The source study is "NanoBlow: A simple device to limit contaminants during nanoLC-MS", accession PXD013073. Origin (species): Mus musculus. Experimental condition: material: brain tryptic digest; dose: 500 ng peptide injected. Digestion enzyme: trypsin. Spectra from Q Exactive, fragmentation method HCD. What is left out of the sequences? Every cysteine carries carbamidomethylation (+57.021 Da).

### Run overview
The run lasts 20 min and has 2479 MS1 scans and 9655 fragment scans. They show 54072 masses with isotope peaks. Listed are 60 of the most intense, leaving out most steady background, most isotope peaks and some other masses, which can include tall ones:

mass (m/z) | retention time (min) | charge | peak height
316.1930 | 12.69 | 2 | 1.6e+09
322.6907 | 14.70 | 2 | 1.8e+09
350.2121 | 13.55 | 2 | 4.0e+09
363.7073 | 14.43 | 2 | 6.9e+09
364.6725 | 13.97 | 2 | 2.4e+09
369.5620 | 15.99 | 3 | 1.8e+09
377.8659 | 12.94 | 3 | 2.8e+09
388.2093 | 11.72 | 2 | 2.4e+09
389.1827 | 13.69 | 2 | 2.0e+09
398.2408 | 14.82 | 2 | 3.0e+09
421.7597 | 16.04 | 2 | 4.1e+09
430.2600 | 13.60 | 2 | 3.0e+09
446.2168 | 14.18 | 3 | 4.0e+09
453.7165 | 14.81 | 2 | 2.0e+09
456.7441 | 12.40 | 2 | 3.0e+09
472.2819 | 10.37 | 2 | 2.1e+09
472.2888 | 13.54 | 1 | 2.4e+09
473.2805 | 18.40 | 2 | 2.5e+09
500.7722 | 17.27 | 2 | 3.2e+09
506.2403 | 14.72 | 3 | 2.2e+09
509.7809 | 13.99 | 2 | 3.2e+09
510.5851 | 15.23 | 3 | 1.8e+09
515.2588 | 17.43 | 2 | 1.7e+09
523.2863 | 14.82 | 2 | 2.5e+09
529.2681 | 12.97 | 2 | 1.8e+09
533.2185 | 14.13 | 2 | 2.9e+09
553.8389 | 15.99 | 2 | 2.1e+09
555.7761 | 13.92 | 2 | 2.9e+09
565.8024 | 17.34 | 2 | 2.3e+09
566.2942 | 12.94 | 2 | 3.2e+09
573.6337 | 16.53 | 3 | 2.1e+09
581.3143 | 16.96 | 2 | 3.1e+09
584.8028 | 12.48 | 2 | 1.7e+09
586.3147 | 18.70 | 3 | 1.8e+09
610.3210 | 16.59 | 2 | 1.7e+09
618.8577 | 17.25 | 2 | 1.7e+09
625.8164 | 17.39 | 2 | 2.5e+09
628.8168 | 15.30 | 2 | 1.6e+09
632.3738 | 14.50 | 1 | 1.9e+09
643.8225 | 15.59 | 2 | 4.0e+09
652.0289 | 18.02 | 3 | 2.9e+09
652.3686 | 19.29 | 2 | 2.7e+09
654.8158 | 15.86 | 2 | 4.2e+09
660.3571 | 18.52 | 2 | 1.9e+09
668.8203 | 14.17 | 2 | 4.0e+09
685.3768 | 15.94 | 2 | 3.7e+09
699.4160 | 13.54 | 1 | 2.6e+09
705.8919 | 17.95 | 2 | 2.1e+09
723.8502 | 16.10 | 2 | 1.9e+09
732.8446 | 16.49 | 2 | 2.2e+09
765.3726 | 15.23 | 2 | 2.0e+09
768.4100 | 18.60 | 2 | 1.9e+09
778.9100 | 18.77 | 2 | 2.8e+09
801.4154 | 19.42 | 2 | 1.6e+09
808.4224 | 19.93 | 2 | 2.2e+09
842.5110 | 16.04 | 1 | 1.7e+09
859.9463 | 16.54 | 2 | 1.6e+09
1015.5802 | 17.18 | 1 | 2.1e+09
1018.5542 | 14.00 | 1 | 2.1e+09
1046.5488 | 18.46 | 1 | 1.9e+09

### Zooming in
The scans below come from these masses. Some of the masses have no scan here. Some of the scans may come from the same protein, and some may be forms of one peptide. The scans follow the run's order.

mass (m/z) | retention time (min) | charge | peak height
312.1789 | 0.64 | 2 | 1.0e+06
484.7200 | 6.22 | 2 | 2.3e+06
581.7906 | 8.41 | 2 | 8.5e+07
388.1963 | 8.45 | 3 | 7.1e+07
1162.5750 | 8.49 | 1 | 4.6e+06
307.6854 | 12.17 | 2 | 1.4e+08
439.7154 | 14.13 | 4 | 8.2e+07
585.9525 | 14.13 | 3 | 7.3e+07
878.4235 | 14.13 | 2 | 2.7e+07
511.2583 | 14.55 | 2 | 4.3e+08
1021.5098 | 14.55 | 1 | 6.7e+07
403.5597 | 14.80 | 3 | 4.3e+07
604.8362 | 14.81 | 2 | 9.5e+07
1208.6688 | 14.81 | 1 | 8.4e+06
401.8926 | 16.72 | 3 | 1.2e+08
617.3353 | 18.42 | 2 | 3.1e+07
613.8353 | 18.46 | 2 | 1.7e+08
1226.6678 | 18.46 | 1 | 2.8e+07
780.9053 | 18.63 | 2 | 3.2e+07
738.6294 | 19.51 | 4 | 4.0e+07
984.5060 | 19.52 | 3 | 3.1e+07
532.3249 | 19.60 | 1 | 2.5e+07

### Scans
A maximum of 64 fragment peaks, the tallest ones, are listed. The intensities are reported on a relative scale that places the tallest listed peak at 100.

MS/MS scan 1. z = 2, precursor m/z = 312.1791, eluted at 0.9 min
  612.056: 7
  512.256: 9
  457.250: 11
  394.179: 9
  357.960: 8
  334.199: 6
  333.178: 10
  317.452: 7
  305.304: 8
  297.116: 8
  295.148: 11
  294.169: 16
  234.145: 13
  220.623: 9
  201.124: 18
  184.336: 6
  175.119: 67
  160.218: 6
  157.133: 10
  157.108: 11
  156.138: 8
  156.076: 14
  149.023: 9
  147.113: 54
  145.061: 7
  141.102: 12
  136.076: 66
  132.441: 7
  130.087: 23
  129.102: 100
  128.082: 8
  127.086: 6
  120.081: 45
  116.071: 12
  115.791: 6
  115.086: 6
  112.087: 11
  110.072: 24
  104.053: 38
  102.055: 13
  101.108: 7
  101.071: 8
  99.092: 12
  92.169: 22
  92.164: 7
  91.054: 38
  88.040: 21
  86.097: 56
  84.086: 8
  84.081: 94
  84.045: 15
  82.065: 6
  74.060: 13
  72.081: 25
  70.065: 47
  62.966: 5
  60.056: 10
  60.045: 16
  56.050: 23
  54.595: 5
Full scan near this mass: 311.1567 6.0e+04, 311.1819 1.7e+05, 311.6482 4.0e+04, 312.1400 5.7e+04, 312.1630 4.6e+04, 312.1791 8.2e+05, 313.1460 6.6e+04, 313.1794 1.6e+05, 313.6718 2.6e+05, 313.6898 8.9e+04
Assignment: unassigned

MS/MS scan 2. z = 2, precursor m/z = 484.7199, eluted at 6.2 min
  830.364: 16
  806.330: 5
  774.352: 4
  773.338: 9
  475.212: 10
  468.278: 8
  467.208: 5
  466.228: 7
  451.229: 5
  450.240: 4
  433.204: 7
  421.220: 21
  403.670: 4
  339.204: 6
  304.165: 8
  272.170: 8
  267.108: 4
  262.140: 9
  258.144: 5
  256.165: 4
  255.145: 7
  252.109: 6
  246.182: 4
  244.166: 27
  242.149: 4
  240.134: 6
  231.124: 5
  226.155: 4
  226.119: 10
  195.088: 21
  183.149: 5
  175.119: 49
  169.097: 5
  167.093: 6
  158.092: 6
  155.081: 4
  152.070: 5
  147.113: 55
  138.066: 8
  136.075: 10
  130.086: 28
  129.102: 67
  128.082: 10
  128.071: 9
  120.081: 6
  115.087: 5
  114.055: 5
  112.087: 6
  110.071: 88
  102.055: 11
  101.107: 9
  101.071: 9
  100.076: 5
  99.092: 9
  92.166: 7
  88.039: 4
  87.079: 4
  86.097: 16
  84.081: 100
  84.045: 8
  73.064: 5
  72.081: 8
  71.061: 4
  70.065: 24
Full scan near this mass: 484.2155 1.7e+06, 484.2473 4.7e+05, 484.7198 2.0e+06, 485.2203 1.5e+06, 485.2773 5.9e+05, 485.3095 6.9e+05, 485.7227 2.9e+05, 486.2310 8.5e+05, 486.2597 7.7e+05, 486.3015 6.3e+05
Assignment: HGGPADEER isolated at M+1, probability 0.80 / HGGFEHER, probability 0.15
The fragments do not clearly separate these candidates.
Protein: Superoxide dismutase [Cu-Zn] (Sod1, P08228), if the peptide is right
Peak identities under the best match: Imm-P at 70.065 | Imm-E-H2O at 84.045 | Imm-D at 88.039 | Imm-E at 102.055 | Imm-H at 110.071 | Imm-R-NH3 at 112.087 | y1-NH3 at 158.092 | a2 at 167.093 | y1 at 175.119 | b2 at 195.088 | internal GPA at 226.119 | b3 at 252.109 | y2 at 304.165 | y3 at 433.204 | parent-H2O++ at 475.212 | y7 at 773.338 | y8 at 830.364

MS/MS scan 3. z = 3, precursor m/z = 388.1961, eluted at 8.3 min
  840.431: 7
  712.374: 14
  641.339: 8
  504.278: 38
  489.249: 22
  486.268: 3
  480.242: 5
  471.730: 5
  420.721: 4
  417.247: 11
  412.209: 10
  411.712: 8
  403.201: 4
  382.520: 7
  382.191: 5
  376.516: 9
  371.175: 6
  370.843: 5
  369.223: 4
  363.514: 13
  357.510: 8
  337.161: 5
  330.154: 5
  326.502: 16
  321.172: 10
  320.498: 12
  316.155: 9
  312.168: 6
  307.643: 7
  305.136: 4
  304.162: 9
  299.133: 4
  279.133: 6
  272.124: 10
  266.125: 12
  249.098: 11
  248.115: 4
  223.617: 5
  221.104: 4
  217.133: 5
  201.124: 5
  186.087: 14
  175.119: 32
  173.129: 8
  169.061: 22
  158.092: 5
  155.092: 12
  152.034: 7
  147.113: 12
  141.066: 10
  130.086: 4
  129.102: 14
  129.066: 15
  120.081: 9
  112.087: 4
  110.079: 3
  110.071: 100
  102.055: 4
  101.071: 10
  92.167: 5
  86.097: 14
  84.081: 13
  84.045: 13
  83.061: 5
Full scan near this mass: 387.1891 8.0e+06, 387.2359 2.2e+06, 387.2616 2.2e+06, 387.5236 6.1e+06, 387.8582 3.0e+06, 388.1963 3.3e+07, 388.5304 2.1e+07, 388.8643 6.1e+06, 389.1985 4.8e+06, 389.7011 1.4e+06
Assignment: GQHQAHSLER, probability 0.99
Protein: Myelin proteolipid protein (Plp1, P60202)
Peak identities: Imm-E-H2O at 84.045 | Imm-L/I at 86.097 | Imm-Q at 101.071 | Imm-E at 102.055 | Imm-H at 110.071 | Imm-R-NH3 at 112.087 | a2 at 158.092 | b2-NH3 at 169.061 | internal SL-CO at 173.129 | y1 at 175.119 | b2 at 186.087 | internal SL at 201.124 | internal QH at 266.125 | y2 at 304.162 | b3-H2O at 305.136 | y5-H2O++ at 312.168 | y5++ at 321.172 | y8+++ at 326.502 | b6++ at 330.154 | internal HQA at 337.161 | parent-H2O+++ at 382.191 | parent-NH3+++ at 382.520 | y7-H2O++ at 411.712 | y7-NH3++ at 412.209 | y3 at 417.247 | y7++ at 420.721 | y8-H2O++ at 480.242 | y4-H2O at 486.268 | y8++ at 489.249 | y4 at 504.278 | y5 at 641.339 | y6 at 712.374 | y7 at 840.431

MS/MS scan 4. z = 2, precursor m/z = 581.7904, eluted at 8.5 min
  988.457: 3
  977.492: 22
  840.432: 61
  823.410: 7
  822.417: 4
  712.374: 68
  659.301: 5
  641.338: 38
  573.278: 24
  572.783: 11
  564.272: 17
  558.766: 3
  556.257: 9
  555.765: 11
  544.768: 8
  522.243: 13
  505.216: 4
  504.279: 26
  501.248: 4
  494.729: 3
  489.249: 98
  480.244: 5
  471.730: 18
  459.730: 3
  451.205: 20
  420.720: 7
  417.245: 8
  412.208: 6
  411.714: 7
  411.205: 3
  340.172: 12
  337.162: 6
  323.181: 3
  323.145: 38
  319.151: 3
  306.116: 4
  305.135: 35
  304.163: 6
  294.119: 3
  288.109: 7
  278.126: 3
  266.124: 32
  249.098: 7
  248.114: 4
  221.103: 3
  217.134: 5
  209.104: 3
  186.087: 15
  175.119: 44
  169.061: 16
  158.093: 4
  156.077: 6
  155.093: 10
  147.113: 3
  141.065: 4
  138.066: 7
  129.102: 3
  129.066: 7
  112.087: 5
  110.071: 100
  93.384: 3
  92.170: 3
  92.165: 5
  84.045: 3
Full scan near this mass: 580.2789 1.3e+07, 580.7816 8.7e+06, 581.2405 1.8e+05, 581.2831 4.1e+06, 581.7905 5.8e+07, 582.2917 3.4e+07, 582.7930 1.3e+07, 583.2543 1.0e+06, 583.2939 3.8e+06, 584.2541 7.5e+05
The same neutral mass as scan 3, in a different charge state and at about the same time. Shared peaks include that scan's y2, y3, y4, y5, y6, y7, y7++ and y8++.
Assignment: GQHQAHSLER, probability 0.99
Protein: Myelin proteolipid protein (Plp1, P60202)
Peak identities: Imm-E-H2O at 84.045 | Imm-H at 110.071 | Imm-R-NH3 at 112.087 | a2 at 158.093 | b2-NH3 at 169.061 | y1 at 175.119 | b2 at 186.087 | internal AH at 209.104 | internal QH at 266.124 | y2 at 304.163 | b3-H2O at 305.135 | b3-NH3 at 306.116 | b3 at 323.145 | internal HQA at 337.162 | y7-H2O++ at 411.714 | y7-NH3++ at 412.208 | y3 at 417.245 | y7++ at 420.720 | b4 at 451.205 | y8-H2O++ at 480.244 | y8++ at 489.249 | b9++ at 494.729 | y4 at 504.279 | b5-NH3 at 505.216 | b5 at 522.243 | y9-NH3++ at 544.768 | parent-H2O++ at 572.783 | parent-NH3++ at 573.278 | y5 at 641.338 | b6 at 659.301 | y6 at 712.374 | y7-H2O at 822.417 | y7-NH3 at 823.410 | y7 at 840.432 | y8 at 977.492 | b9 at 988.457

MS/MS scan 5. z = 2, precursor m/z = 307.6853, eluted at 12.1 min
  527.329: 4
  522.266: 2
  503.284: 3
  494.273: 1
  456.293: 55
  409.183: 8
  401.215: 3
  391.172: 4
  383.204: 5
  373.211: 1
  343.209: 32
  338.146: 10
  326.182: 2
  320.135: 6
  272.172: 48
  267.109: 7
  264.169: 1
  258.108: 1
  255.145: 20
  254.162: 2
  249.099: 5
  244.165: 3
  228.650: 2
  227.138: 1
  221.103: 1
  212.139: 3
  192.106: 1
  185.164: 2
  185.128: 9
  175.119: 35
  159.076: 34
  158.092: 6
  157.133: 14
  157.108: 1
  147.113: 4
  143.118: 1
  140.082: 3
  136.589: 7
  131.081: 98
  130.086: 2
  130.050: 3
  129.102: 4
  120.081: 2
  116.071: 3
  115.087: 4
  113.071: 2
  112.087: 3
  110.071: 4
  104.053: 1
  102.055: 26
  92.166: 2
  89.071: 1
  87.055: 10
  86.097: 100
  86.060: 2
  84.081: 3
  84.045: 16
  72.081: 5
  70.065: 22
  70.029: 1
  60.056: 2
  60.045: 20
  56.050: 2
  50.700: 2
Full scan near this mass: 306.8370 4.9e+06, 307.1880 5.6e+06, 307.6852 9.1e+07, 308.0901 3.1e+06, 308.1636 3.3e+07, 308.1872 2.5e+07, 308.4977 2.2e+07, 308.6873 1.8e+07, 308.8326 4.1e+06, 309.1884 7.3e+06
Assignment: none found

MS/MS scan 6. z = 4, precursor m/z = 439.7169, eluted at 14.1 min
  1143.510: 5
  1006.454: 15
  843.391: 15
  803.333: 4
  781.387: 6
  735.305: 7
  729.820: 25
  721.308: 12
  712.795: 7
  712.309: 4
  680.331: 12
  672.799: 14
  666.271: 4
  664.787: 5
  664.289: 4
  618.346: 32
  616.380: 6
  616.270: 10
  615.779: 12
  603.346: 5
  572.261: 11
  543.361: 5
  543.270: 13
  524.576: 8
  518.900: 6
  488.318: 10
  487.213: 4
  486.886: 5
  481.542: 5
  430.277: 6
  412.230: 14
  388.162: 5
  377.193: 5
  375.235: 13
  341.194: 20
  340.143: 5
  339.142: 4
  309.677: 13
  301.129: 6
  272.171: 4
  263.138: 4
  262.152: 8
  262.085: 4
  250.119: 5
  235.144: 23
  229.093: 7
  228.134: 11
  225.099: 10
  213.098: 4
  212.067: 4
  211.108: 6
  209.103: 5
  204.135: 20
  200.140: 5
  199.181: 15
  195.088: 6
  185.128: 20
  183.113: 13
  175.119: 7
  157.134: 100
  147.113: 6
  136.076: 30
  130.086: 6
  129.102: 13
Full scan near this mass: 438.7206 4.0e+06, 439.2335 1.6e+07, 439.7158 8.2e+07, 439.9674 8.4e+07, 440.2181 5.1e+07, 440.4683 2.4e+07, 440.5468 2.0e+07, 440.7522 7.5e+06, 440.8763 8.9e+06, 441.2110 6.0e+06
Assignment: ALLNNSHYYHMAHGK, probability 0.99
Protein: Dihydrolipoyl dehydrogenase, mitochondrial (Dld, O08749)
Peak identities: y1-H2O at 129.102 | y1-NH3 at 130.086 | Imm-Y at 136.076 | y1 at 147.113 | a2 at 157.134 | b2 at 185.128 | internal HG at 195.088 | internal LN-CO at 200.140 | y2 at 204.135 | internal AH at 209.103 | internal SH at 225.099 | internal LN at 228.134 | internal NN at 229.093 | internal HY at 301.129 | internal NSH at 339.142 | internal HMA at 340.143 | y3 at 341.194 | internal SHY at 388.162 | y4 at 412.230 | y12+++ at 486.886 | y13+++ at 524.576 | y5 at 543.270 | y9++ at 572.261 | y10++ at 615.779 | y6 at 680.331 | y12-NH3++ at 721.308 | y12++ at 729.820 | y7 at 843.391 | y8 at 1006.454 | y9 at 1143.510

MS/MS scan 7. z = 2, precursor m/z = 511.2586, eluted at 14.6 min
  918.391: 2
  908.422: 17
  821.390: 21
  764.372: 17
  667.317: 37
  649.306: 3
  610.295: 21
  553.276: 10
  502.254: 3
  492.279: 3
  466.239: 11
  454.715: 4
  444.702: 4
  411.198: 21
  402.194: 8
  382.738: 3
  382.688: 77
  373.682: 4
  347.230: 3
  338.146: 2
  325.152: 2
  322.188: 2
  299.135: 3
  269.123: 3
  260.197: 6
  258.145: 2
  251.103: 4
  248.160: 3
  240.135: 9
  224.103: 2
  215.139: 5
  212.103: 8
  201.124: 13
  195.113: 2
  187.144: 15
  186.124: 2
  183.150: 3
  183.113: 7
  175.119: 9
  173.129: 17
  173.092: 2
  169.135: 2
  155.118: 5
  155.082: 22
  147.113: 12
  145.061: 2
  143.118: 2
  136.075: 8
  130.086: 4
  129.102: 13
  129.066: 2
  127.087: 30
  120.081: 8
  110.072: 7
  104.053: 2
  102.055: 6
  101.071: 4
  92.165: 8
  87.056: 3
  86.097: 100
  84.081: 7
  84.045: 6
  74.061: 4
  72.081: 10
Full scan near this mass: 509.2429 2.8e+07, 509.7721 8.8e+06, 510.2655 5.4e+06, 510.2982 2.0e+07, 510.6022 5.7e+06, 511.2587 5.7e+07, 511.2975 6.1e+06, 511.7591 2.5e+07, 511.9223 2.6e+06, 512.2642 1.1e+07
Assignment: LSGPGGSGSFR, probability 0.99
Protein: Alpha-internexin (Ina, P46660)
Peak identities: Imm-L/I at 86.097 | Imm-F at 120.081 | internal GP-CO at 127.087 | internal SG at 145.061 | internal GP at 155.082 | a2 at 173.129 | y1 at 175.119 | b2-H2O at 183.113 | b2 at 201.124 | internal GPG at 212.103 | b3-H2O at 240.135 | b3 at 258.145 | internal GPGG at 269.123 | internal SGPG at 299.135 | y2 at 322.188 | y8-H2O++ at 373.682 | y8++ at 382.688 | y9-H2O++ at 402.194 | y9++ at 411.198 | y10++ at 454.715 | y4 at 466.239 | parent-H2O++ at 502.254 | y5 at 553.276 | y6 at 610.295 | y7-H2O at 649.306 | y7 at 667.317 | y8 at 764.372 | y9 at 821.390 | y10 at 908.422

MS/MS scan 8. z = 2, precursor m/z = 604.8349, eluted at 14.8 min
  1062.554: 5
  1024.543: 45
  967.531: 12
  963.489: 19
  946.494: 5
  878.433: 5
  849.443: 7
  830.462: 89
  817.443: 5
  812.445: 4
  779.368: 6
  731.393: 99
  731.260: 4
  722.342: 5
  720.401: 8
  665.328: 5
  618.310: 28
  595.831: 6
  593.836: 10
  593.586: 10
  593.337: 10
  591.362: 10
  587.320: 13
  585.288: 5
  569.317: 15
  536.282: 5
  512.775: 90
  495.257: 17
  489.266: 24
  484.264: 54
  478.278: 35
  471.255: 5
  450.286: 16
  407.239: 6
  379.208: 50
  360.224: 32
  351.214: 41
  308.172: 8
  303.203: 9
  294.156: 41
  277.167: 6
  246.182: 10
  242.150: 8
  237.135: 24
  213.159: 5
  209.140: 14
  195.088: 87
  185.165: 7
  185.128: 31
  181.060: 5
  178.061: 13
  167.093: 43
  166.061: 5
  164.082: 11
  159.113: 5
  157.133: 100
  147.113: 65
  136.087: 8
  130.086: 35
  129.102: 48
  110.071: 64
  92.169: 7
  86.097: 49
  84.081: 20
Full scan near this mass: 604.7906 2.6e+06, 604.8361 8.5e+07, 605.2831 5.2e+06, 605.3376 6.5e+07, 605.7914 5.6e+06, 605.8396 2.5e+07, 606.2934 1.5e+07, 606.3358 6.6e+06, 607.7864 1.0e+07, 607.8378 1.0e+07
Assignment: AIGHVIEEGGVK, probability 0.99
Protein: Neuronal-specific septin-3 (Septin3, Q9Z1S5)
Peak identities: Imm-K-NH3 at 84.081 | Imm-L/I at 86.097 | Imm-H at 110.071 | y1-H2O at 129.102 | y1-NH3 at 130.086 | y1 at 147.113 | a2 at 157.133 | internal GH-CO at 167.093 | b2 at 185.128 | internal VI-CO at 185.165 | internal GH at 195.088 | internal HV-CO at 209.140 | internal VI at 213.159 | internal HV at 237.135 | b3 at 242.150 | y2 at 246.182 | internal GHV at 294.156 | y3 at 303.203 | internal IGH at 308.172 | a4 at 351.214 | y4 at 360.224 | b4 at 379.208 | internal IGHV at 407.239 | a5 at 450.286 | y5-H2O at 471.255 | b5 at 478.278 | y9++ at 484.264 | y5 at 489.266 | y10++ at 512.775 | y11++ at 569.317 | b6 at 591.362 | parent-H2O++ at 595.831 | y6 at 618.310 | b7 at 720.401 | y7 at 731.393 | y8-H2O at 812.445 | y8 at 830.462 | b8 at 849.443 | b10 at 963.489 | y10 at 1024.543 | b11 at 1062.554

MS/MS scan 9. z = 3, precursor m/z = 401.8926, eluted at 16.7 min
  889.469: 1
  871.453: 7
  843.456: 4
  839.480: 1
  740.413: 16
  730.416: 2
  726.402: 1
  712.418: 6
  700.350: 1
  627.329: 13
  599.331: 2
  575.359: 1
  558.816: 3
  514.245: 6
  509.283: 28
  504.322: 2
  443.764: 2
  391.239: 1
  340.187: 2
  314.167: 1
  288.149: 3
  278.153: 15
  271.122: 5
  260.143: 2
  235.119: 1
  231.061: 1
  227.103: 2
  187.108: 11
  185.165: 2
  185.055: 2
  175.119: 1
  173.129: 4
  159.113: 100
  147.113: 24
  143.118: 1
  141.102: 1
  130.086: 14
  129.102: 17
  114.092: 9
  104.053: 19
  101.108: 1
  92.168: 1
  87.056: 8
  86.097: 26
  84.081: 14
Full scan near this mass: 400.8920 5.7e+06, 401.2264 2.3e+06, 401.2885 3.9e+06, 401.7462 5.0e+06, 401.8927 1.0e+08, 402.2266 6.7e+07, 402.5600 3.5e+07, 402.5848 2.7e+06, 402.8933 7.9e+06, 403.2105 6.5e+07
Assignment: SVMRPELIMK, probability 0.99
Protein: V-type proton ATPase 16 kDa proteolipid subunit c (Atp6v0c, P63082)
Peak identities: Imm-K-NH3 at 84.081 | Imm-L/I at 86.097 | Imm-K at 101.108 | Imm-M at 104.053 | y1-H2O at 129.102 | y1-NH3 at 130.086 | y1 at 147.113 | a2 at 159.113 | b2 at 187.108 | internal PE at 227.103 | y2-H2O at 260.143 | y2 at 278.153 | internal MR at 288.149 | internal PEL at 340.187 | y3 at 391.239 | y7++ at 443.764 | y4 at 504.322 | y8++ at 509.283 | internal MRPE at 514.245 | y9++ at 558.816 | b6 at 700.350 | y6 at 730.416

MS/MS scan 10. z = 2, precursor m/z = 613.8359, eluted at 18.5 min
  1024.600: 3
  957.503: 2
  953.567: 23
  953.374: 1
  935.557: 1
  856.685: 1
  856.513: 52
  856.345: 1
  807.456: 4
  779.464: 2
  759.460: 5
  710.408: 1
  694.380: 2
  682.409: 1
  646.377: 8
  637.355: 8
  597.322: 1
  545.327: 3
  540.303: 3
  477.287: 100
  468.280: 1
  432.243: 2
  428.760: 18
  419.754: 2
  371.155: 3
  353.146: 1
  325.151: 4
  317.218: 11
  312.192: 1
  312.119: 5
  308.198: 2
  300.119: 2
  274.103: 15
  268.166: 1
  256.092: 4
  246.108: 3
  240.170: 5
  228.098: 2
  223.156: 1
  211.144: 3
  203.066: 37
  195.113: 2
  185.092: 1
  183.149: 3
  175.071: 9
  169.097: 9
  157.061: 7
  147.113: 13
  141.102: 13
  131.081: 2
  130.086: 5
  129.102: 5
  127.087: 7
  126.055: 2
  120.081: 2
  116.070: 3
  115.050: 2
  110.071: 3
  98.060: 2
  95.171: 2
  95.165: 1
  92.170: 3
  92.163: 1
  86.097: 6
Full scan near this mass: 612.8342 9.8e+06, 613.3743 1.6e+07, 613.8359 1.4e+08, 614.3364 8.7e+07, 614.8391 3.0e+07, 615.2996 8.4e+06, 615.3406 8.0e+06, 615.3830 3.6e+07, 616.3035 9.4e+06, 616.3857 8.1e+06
Assignment: SDAPPLTLDGIK, probability 0.99
Protein: Acyl carrier protein, mitochondrial (Ndufab1, Q9CR21)
Peak identities: Imm-L/I at 86.097 | y1-H2O at 129.102 | y1-NH3 at 130.086 | internal AP-CO at 141.102 | y1 at 147.113 | internal AP at 169.097 | a2 at 175.071 | internal PL-CO at 183.149 | internal PP at 195.113 | b2 at 203.066 | internal PL at 211.144 | a3 at 246.108 | b3-H2O at 256.092 | b3 at 274.103 | internal PPL at 308.198 | internal PLT at 312.192 | y3 at 317.218 | b4-H2O at 353.146 | b4 at 371.155 | y8-H2O++ at 419.754 | y8++ at 428.760 | y4 at 432.243 | y9-H2O++ at 468.280 | y9++ at 477.287 | internal PLTLD at 540.303 | y5 at 545.327 | internal PLTLDG at 597.322 | internal PPLTLD at 637.355 | y6 at 646.377 | y7 at 759.460 | y8 at 856.513 | y9-H2O at 935.557 | y9 at 953.567 | y10 at 1024.600

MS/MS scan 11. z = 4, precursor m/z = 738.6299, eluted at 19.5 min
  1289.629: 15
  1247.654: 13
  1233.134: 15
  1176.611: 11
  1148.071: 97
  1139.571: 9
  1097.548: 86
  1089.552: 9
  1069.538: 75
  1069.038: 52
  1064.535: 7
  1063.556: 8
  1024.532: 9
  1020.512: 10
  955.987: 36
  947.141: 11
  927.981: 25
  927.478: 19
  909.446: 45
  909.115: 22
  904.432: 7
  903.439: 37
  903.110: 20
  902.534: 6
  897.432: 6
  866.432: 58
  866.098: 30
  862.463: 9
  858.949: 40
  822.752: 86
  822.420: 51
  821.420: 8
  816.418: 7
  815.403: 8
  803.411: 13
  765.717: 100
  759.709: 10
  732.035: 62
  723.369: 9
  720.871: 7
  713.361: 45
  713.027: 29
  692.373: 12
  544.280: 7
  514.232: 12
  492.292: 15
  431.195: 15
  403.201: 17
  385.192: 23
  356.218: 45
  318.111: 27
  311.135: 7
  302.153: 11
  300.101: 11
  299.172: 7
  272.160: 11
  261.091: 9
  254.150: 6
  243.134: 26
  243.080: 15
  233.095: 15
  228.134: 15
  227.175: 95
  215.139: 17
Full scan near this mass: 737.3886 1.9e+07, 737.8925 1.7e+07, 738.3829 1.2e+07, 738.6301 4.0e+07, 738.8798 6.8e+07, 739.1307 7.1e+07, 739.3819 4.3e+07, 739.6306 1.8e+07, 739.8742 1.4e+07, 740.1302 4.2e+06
Assignment: ILEMGITGPEGHALSRPEELEAEAVFR, probability 0.99
Protein: Dihydropyrimidinase-related protein 1 (Crmp1, P97427)
Peak identities: internal IT at 215.139 | b2 at 227.175 | internal EM-CO at 233.095 | internal EM-H2O at 243.080 | internal LE at 243.134 | internal GIT-H2O at 254.150 | internal EM at 261.091 | internal GIT at 272.160 | internal EMG-H2O at 300.101 | internal MGI at 302.153 | internal EMG at 318.111 | b3 at 356.218 | internal MGIT at 403.201 | internal LEMG at 431.195 | y4 at 492.292 | b5 at 544.280 | y6 at 692.373 | y19+++ at 713.027 | y19+++ isotope at 713.361 | y12++ at 723.369 | y20+++ at 732.035 | y21+++ at 765.717 | y22+++ at 803.411 | y7 at 821.420 | y23+++ at 822.420 | y23+++ isotope at 822.752 | y15++ at 858.949 | y24+++ at 866.098 | y24+++ isotope at 866.432 | y25+++ at 909.115 | y25+++ isotope at 909.446 | y16++ at 927.478 | y16++ isotope at 927.981 | y17++ at 955.987 | y18++ at 1020.512 | y19++ at 1069.038 | y19++ isotope at 1069.538 | y20++ at 1097.548 | y21++ at 1148.071 | y23++ at 1233.134 | y11 at 1289.629

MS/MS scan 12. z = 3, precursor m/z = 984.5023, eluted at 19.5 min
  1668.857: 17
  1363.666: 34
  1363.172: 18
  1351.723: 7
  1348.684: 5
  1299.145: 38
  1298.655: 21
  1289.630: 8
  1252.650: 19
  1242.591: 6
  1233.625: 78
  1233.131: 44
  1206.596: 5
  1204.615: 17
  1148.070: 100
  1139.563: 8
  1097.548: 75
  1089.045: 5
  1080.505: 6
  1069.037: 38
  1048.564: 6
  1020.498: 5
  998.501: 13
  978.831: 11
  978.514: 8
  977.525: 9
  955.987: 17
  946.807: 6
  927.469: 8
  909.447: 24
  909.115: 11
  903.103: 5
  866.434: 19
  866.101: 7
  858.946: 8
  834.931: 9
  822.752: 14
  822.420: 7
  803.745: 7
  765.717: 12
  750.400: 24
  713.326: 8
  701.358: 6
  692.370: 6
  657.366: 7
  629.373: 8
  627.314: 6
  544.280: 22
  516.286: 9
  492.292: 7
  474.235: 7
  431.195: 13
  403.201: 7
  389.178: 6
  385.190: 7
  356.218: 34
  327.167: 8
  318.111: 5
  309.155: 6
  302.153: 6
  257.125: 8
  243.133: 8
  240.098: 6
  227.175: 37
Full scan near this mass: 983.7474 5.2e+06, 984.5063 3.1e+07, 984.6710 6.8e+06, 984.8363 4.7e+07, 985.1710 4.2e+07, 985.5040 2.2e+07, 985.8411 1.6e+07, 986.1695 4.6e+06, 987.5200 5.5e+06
The same neutral mass as scan 11, at another charge and at about the same time. Shared peaks include that scan's y17++, y18++, y19++, y20++, y21++, y23++, y24+++ and y25+++.
Assignment: ILEMGITGPEGHALSRPEELEAEAVFR, probability 0.99
Protein: Dihydropyrimidinase-related protein 1 (Crmp1, P97427)
Peak identities: b2 at 227.175 | internal LE at 243.133 | internal MGI at 302.153 | internal EMG at 318.111 | b3 at 356.218 | internal MGIT at 403.201 | internal LEMG at 431.195 | y4 at 492.292 | a5 at 516.286 | b5 at 544.280 | b6 at 657.366 | y6 at 692.370 | b14-H2O++ at 701.358 | y15++ at 858.946 | y24+++ at 866.101 | y24+++ isotope at 866.434 | y25+++ at 909.115 | y25+++ isotope at 909.447 | y16++ at 927.469 | y26+++ at 946.807 | y17++ at 955.987 | parent-NH3+++ at 978.831 | y18++ at 1020.498 | y19++ at 1069.037 | y20-NH3++ at 1089.045 | y20++ at 1097.548 | y21-NH3++ at 1139.563 | y21++ at 1148.070 | y22++ at 1204.615 | y23++ at 1233.131 | y23++ isotope at 1233.625 | y11 at 1289.630 | y24++ at 1298.655 | y25++ at 1363.172 | y25++ isotope at 1363.666

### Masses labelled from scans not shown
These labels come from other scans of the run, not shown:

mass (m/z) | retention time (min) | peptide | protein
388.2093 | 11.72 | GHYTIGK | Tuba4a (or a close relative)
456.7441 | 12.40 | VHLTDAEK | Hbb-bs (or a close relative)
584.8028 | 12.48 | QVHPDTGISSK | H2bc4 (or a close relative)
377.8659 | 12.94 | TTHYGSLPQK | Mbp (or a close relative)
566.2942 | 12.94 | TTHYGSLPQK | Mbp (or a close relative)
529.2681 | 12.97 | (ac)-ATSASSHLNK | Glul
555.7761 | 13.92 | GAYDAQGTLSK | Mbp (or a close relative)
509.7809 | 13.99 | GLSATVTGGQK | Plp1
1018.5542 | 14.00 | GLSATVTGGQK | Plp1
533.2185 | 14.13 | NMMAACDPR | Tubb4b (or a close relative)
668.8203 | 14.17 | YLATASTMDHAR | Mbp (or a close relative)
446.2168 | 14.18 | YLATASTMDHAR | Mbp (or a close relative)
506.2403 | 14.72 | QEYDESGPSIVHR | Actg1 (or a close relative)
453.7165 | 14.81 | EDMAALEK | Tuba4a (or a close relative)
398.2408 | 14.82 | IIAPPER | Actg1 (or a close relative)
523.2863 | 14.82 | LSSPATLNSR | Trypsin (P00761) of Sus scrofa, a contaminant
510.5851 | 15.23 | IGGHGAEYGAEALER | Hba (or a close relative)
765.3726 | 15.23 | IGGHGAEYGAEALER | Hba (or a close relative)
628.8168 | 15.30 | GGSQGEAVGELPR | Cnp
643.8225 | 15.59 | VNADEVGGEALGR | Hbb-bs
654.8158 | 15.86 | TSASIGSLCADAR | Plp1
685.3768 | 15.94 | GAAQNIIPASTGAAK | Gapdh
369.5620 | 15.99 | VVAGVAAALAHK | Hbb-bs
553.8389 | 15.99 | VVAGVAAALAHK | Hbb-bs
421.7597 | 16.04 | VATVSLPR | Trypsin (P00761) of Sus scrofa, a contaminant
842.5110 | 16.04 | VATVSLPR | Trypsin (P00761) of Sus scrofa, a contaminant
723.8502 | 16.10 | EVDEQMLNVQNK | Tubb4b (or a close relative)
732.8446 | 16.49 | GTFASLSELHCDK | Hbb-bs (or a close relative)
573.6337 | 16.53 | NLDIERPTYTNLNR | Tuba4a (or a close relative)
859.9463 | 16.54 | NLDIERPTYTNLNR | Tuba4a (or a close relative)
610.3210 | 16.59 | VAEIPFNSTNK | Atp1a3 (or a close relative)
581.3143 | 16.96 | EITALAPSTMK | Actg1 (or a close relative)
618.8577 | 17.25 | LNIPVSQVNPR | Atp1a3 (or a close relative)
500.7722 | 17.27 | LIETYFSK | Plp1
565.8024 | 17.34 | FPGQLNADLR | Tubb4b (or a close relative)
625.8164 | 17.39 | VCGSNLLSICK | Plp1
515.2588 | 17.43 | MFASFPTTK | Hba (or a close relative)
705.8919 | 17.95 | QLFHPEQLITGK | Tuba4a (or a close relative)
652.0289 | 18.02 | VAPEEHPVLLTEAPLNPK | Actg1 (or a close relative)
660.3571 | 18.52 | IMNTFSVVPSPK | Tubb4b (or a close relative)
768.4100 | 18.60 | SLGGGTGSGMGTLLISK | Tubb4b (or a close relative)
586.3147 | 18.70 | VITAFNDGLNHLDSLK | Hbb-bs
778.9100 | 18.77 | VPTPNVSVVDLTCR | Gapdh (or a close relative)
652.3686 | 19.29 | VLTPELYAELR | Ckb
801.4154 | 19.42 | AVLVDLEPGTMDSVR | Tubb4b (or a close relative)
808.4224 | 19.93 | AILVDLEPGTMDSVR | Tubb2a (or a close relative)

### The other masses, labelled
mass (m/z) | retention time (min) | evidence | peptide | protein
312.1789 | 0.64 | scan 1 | unknown | -
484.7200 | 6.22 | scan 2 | HGGPADEER isolated at M+1 (uncertain) | Sod1, if the peptide is right
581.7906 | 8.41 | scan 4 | GQHQAHSLER | Plp1
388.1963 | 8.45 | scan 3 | GQHQAHSLER | Plp1
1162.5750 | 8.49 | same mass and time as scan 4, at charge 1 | GQHQAHSLER | Plp1
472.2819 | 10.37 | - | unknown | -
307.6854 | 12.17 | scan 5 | unknown | -
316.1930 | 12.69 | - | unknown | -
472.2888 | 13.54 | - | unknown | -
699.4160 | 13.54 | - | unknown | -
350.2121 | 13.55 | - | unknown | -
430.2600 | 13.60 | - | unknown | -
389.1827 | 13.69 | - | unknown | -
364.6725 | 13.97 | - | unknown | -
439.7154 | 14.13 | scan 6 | ALLNNSHYYHMAHGK | Dld
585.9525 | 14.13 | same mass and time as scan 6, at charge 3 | ALLNNSHYYHMAHGK | Dld
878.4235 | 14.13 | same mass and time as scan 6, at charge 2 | ALLNNSHYYHMAHGK | Dld
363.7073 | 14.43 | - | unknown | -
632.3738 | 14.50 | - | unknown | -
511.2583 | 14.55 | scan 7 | LSGPGGSGSFR | Ina
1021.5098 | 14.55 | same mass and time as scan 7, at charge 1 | LSGPGGSGSFR | Ina
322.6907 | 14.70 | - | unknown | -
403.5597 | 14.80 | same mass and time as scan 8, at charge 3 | AIGHVIEEGGVK | Septin3
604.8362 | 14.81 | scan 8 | AIGHVIEEGGVK | Septin3
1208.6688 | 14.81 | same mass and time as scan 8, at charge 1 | AIGHVIEEGGVK | Septin3
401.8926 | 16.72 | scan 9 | SVMRPELIMK | Atp6v0c
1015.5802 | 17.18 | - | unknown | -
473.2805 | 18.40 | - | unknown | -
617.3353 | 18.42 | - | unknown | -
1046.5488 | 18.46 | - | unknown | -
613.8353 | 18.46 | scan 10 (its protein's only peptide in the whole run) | SDAPPLTLDGIK | Ndufab1 (rests on one peptide)
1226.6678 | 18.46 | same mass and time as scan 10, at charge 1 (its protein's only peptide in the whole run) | SDAPPLTLDGIK | Ndufab1 (rests on one peptide)
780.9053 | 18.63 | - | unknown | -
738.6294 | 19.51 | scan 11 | ILEMGITGPEGHALSRPEELEAEAVFR | Crmp1
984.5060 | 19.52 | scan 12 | ILEMGITGPEGHALSRPEELEAEAVFR | Crmp1
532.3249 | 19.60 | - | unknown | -